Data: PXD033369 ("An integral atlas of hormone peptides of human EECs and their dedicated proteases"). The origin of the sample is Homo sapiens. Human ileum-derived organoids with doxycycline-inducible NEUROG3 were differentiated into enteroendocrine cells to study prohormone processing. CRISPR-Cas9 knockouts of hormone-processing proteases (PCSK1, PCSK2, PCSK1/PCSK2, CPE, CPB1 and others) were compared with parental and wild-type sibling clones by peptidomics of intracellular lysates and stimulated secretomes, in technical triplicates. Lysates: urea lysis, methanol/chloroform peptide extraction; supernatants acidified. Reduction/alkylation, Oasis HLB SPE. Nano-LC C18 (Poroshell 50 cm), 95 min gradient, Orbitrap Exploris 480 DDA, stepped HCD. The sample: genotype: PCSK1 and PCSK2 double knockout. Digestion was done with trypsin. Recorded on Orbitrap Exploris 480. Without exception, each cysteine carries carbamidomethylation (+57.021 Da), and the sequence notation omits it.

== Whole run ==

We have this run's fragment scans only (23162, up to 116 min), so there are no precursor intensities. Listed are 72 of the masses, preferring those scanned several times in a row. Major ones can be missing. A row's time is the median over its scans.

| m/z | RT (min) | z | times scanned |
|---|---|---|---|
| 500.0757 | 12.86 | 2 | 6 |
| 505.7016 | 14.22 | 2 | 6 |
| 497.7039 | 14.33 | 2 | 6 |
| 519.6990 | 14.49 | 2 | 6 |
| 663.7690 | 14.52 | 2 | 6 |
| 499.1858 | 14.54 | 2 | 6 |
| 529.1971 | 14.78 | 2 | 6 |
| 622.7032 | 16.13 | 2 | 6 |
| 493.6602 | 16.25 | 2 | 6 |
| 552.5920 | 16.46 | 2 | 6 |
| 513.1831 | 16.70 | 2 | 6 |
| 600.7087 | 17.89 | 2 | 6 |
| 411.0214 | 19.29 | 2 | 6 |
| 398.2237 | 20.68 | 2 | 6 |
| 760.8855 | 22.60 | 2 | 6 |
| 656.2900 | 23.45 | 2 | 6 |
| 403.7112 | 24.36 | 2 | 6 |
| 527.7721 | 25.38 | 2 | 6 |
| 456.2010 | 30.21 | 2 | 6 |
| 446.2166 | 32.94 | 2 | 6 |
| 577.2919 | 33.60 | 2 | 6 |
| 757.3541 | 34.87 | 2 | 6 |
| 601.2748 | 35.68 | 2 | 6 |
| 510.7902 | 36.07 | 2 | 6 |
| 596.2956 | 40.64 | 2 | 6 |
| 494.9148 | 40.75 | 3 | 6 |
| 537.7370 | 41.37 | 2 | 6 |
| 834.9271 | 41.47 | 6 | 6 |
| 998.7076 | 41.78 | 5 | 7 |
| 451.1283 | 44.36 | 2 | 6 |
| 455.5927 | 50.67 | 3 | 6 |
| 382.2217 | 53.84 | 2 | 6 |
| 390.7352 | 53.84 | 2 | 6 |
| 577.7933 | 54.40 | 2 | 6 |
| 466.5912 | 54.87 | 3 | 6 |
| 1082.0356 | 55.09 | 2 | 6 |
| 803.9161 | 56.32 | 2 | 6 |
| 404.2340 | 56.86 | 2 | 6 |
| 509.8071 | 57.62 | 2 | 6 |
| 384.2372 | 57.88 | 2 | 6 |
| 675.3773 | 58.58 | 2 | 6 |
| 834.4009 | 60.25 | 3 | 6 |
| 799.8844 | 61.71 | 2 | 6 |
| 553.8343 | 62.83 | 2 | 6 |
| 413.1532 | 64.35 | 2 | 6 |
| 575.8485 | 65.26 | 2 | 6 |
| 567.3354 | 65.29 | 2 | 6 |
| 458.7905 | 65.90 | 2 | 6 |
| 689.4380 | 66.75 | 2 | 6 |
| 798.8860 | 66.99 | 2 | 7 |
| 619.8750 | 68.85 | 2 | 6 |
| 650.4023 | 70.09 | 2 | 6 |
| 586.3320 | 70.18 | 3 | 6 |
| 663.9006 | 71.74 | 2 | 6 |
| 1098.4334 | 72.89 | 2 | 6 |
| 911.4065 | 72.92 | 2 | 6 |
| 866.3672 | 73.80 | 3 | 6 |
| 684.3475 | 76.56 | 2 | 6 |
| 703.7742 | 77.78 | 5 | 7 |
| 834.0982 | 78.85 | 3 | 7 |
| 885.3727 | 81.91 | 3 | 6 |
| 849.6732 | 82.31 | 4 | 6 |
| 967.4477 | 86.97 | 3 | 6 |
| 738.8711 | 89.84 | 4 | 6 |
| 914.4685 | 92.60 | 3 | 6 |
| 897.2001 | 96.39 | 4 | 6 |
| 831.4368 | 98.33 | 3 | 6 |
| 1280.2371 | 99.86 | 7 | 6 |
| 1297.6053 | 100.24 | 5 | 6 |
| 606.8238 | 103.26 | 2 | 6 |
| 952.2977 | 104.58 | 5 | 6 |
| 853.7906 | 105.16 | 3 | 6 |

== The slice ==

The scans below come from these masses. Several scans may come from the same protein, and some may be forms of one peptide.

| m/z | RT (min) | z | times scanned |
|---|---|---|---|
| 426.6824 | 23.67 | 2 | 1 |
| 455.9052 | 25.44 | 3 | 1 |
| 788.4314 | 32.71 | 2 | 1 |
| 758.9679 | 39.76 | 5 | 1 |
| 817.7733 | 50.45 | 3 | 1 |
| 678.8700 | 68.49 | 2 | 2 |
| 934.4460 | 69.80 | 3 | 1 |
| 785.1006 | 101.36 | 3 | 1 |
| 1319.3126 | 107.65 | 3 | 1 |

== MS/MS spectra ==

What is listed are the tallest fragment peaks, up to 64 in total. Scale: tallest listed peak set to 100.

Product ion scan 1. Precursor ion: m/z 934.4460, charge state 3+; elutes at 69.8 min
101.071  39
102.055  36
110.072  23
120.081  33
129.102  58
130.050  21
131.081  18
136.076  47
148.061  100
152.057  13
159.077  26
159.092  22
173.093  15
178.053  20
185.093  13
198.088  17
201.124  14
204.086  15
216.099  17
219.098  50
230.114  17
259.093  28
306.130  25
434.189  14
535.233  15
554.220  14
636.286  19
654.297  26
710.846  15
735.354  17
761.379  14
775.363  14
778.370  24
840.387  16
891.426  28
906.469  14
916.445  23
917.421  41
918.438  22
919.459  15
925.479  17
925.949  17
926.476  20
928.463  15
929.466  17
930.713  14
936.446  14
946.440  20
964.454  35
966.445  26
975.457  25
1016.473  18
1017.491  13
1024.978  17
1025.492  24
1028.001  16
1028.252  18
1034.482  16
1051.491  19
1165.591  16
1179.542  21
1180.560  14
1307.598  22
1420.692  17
Peak labels: [(148.061, "y1 +E"), (219.098, "y2 +A"), (306.130, "y3 +S"), (434.189, "y4 +Q"), (535.233, "y5 +T"), (636.286, "y6 +T"), (735.354, "y7 +V"), (891.426, "y23 3+"), (259.093, "b2 +EE"), (778.370, "b6"), (964.454, "b7 +W"), (1051.491, "b8 +S"), (1179.542, "b9 +Q"), (1307.598, "b10 +Q"), (654.297, "b10 2+"), (1420.692, "b11 +I"), (710.846, "b11 2+"), (775.363, "b12 2+ +E"), (130.050, "y1-H2O"), (918.438, "y9-NH3"), (946.440, "b7-H2O"), (975.457, "b16-H2O 2+"), (1024.978, "b17-H2O 2+"), (102.055, "a1"), (936.446, "a7"), (131.081, "SA-CO internal"), (159.077, "SA internal"), (198.088, "SQ-H2O internal"), (201.124, "TV internal"), (216.099, "SQ internal"), (230.114, "TQ internal"), (101.071, "imm(Q)"), (136.076, "imm(Y)"), (159.092, "imm(W)")]
Top hit: EELDKYWSQQIEESTTVVTTQSAE, probability 0.99
Protein: Keratin, type I cytoskeletal 18 (KRT18, P05783) (or a close relative)

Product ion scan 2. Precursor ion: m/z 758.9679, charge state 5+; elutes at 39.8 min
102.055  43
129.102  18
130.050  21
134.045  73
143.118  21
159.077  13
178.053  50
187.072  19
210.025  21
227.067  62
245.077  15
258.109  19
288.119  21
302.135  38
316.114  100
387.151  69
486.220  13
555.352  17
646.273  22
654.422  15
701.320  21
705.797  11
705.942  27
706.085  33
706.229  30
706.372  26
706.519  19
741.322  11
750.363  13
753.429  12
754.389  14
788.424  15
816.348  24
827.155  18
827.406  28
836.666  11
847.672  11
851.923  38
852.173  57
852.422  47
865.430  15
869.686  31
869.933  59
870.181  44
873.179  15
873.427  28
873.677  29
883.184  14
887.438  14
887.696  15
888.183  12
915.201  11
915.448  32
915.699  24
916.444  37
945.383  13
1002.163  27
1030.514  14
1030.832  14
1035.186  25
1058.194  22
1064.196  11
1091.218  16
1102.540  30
Peak labels: -
Top hit: unassigned

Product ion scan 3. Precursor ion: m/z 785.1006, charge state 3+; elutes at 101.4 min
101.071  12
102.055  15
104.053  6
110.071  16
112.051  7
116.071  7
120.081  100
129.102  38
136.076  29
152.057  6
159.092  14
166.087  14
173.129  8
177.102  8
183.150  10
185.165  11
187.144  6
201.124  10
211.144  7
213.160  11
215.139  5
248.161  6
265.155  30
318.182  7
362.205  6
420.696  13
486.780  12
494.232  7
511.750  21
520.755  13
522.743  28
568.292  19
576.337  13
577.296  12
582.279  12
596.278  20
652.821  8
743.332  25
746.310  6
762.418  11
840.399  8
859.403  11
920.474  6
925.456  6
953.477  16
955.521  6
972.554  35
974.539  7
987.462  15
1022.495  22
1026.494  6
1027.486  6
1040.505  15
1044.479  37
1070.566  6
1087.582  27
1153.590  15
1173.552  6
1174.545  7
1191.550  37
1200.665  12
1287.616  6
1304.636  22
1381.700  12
Peak labels: [(248.161, "y2 +KT"), (362.205, "y3 +N"), (576.337, "y5 +TL"), (762.418, "y6 +W"), (972.554, "y8 +PL"), (486.780, "y8 2+"), (1087.582, "y9 +D"), (1200.665, "y10 +L"), (743.332, "b7"), (420.696, "b8 2+ +P"), (953.477, "b9 +L"), (1040.505, "b10 +S"), (520.755, "b10 2+"), (1153.590, "b11 +L"), (577.296, "b11 2+"), (1381.700, "b13 +LD"), (102.055, "y1-H2O"), (116.071, "y2-NH3 2+"), (955.521, "y8-NH3"), (1022.495, "b10-H2O"), (511.750, "b10-H2O 2+"), (568.292, "b11-H2O 2+"), (159.092, "imm(W)")]
Top hit: ATRPSDDPLSLLDPLWTLNKT, probability 0.90
Protein: Tyrosine-protein phosphatase non-receptor type 23 (PTPN23, Q9H3S7)

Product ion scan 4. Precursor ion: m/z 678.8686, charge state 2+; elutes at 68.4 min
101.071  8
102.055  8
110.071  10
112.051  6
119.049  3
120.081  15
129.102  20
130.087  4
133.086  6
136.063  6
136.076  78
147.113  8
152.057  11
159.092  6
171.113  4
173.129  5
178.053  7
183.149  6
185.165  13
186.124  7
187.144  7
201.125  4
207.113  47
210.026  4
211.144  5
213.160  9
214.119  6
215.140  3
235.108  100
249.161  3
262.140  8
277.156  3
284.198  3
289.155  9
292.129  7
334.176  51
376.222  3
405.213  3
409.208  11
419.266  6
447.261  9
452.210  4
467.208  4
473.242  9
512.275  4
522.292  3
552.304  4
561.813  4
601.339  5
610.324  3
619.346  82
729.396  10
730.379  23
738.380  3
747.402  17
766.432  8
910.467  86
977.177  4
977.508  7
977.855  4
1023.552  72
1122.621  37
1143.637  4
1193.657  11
Peak labels: [(147.113, "y1 +K"), (262.140, "y2 +D"), (409.208, "y3 +F"), (522.292, "y4 +L"), (619.346, "y5 +P"), (747.402, "y6 +Q"), (910.467, "y7 +Y"), (1023.552, "y8 +L"), (512.275, "y8 2+"), (1122.621, "y9 +V"), (561.813, "y9 2+"), (1193.657, "y10 +A"), (235.108, "b2 +YA"), (334.176, "b3 +V"), (447.261, "b4 +L"), (610.324, "b5 +Y"), (738.380, "b6 +Q"), (129.102, "y1-H2O"), (130.087, "y1-NH3"), (601.339, "y5-H2O"), (729.396, "y6-H2O"), (730.379, "y6-NH3"), (207.113, "a2"), (419.266, "a4"), (171.113, "AV internal"), (183.149, "PL-CO internal"), (185.165, "VL-CO internal"), (211.144, "PL internal"), (213.160, "VL internal"), (249.161, "LY-CO internal"), (277.156, "LY internal"), (284.198, "AVL internal"), (292.129, "YQ internal"), (376.222, "VLY internal"), (405.213, "LYQ internal"), (473.242, "PLFD internal"), (101.071, "imm(Q)"), (120.081, "imm(F)"), (136.076, "imm(Y)")]
Top hit: YAVLYQPLFDK, probability 0.99
Protein: Nucleosome assembly protein 1-like 1 (NAP1L1, P55209)

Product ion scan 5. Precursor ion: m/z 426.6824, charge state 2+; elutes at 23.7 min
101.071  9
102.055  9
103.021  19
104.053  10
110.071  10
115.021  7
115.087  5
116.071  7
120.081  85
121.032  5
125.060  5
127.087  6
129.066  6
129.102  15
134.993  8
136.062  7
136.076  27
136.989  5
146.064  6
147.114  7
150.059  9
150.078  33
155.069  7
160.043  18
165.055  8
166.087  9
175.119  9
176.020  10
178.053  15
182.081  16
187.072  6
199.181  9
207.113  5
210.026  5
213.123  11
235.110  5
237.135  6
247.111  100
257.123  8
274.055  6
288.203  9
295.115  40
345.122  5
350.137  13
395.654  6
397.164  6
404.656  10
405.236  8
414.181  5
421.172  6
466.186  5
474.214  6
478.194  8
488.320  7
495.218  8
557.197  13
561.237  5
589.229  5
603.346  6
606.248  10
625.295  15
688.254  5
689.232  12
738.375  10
Peak labels: [(150.059, "y1 +M"), (247.111, "y2 +P"), (235.110, "b2 +FS"), (350.137, "b3 +D"), (421.172, "b4 +A"), (478.194, "b5 +G"), (606.248, "b6 +Q"), (414.181, "y4-H2O"), (688.254, "y7-NH3"), (589.229, "b6-NH3"), (207.113, "a2"), (257.123, "AGQ internal"), (101.071, "imm(Q)"), (104.053, "imm(M)"), (120.081, "imm(F)")]
Top hit: FSDAGQPM, probability 0.98
Protein: Nucleosome assembly protein 1-like 1 (NAP1L1, P55209)

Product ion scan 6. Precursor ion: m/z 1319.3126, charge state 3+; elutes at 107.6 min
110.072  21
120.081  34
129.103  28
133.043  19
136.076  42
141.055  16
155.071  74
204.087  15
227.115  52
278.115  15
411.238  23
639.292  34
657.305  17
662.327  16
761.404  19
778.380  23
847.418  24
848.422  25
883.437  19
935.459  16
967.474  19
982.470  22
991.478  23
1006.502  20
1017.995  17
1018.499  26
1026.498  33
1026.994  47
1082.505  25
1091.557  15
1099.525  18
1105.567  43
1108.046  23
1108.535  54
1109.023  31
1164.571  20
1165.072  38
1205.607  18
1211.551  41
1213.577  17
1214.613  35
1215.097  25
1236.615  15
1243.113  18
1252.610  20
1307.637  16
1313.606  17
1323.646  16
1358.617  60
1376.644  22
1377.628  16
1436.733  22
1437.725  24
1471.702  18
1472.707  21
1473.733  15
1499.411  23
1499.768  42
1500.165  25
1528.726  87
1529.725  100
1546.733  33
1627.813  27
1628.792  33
Peak labels: [(1437.725, "y14"), (1436.733, "y28 2+"), (1323.646, "y13-NH3"), (662.327, "y13-NH3 2+")]
Top hit: EPPEGTWTEGAPVKAAEDSARPELPDSAVGPGSREPLR, probability 0.20; else GCVRTTATAASN(+0.98)LIEVFVDGQSVM(+15.99)VEPGTTVLQACEK, probability 0.15; else GCVRTTATAASNLIEVFVDGQSVM(+15.99)VEPGTTVLQ(+0.98)ACEK, probability 0.10; else none of these, probability 0.55

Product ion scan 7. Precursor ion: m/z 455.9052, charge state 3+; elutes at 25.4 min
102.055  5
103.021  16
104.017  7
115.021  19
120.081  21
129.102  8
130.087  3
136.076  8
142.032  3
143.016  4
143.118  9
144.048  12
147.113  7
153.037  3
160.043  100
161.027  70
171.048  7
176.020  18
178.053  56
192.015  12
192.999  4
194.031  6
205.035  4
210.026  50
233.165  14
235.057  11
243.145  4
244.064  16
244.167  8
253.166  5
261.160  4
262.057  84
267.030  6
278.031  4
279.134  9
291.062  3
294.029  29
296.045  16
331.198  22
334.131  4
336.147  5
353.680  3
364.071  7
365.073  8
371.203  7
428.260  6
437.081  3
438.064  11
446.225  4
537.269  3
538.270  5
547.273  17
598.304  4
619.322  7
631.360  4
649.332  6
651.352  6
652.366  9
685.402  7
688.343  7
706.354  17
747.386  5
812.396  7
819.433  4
Peak labels: [(147.113, "y1 +K"), (547.273, "y4 +ERD"), (747.386, "y6 +SL"), (619.322, "b5"), (706.354, "b6 +S"), (353.680, "b6 2+"), (819.433, "b7 +L"), (129.102, "y1-H2O"), (130.087, "y1-NH3"), (688.343, "b6-H2O"), (102.055, "a1")]
Top hit: EKM(+15.99)LTSLERDK, probability 0.40; else none of these, probability 0.60
Protein: Sperm-associated antigen 16 protein (SPAG16, Q8N0X2), if the peptide is right

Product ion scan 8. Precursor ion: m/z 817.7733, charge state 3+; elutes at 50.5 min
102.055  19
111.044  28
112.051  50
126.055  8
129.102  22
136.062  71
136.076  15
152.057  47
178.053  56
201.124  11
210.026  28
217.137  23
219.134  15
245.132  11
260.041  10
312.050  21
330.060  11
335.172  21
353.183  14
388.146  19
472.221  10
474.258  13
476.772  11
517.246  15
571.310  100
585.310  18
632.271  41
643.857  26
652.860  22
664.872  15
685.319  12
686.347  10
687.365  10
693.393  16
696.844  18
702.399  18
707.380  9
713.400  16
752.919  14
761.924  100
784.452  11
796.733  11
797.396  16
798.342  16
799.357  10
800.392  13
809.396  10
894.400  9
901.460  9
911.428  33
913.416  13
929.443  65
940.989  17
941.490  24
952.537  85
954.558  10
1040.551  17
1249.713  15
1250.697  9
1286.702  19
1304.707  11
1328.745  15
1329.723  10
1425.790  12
Peak labels: [(219.134, "y2 +VT"), (474.258, "y5 +PGT"), (571.310, "y6 +P"), (1328.745, "y14"), (664.872, "y14 2+"), (1425.790, "y15 +P"), (713.400, "y15 2+"), (761.924, "y16 2+ +P"), (707.380, "y22 3+"), (245.132, "b2 +MI"), (517.246, "b5 +SNA"), (632.271, "b6 +D"), (929.443, "b9 +PSI"), (940.989, "b19 2+"), (102.055, "y1-H2O"), (201.124, "y2-H2O"), (752.919, "y16-H2O 2+"), (798.342, "b8-H2O"), (911.428, "b9-H2O"), (217.137, "a2"), (353.183, "PPGT internal"), (388.146, "SNAD internal"), (941.490, "b19 2+ isotope")]
Top hit: MISNADPSIPPPPRAPAPAPPGTVT, probability 0.90
Protein: Epidermal growth factor receptor kinase substrate 8 (EPS8, Q12929)

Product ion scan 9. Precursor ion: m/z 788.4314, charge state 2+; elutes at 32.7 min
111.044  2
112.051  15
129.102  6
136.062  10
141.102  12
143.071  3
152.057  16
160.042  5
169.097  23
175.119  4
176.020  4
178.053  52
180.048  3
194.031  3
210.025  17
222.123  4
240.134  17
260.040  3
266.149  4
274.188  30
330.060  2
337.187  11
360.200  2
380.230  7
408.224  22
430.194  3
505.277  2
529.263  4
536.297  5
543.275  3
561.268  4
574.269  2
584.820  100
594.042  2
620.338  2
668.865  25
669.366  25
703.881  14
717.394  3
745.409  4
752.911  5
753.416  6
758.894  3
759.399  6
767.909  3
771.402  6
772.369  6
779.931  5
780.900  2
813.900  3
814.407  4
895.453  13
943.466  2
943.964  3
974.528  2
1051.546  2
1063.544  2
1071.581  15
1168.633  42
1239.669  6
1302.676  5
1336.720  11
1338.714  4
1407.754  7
Peak labels: [(175.119, "y1 +R"), (274.188, "y2 +V"), (717.394, "y6"), (974.528, "y9 +GTV"), (1071.581, "y10 +P"), (536.297, "y10 2+"), (1168.633, "y11 +P"), (584.820, "y11 2+"), (1239.669, "y12 +A"), (620.338, "y12 2+"), (1336.720, "y13 +P"), (668.865, "y13 2+"), (1407.754, "y14 +A"), (752.911, "y15 2+ +P"), (169.097, "b2 +AP"), (240.134, "b3 +A"), (337.187, "b4 +P"), (408.224, "b5 +A"), (505.277, "b6 +P"), (1302.676, "b14"), (222.123, "b3-H2O"), (141.102, "a2"), (380.230, "a5"), (266.149, "PAP internal"), (669.366, "y13 2+ isotope"), (753.416, "y15 2+ isotope")]
Top hit: APAPAPPGTVTQVDVR, probability 0.99
Protein: Epidermal growth factor receptor kinase substrate 8 (EPS8, Q12929)

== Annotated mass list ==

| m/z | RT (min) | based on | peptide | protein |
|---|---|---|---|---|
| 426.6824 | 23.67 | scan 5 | FSDAGQPM | NAP1L1 |
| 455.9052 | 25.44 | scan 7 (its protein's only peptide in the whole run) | EKM(+15.99)LTSLERDK (only a guess) | SPAG16, if the peptide is right (rests on one peptide) |
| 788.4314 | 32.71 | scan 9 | APAPAPPGTVTQVDVR | EPS8 |
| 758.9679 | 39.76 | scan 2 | unknown | - |
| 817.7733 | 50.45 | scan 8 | MISNADPSIPPPPRAPAPAPPGTVT | EPS8 |
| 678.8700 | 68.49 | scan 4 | YAVLYQPLFDK | NAP1L1 |
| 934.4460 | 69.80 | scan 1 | EELDKYWSQQIEESTTVVTTQSAE | KRT18 (or a close relative) |
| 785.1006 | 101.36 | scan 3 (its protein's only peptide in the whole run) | ATRPSDDPLSLLDPLWTLNKT | PTPN23 (rests on one peptide) |
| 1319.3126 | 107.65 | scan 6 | EPPEGTWTEGAPVKAAEDSARPELPDSAVGPGSREPLR (only a guess) | - |

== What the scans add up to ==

- Scans 4 and 5: 2 peptides of Nucleosome assembly protein 1-like 1 (NAP1L1, P55209). These scans cover residues 106-116 and 203-210 of its 391 residues.
- Scans 8 and 9: 2 peptides of Epidermal growth factor receptor kinase substrate 8 (EPS8, Q12929). These scans cover residues 201-230 of its 822 residues.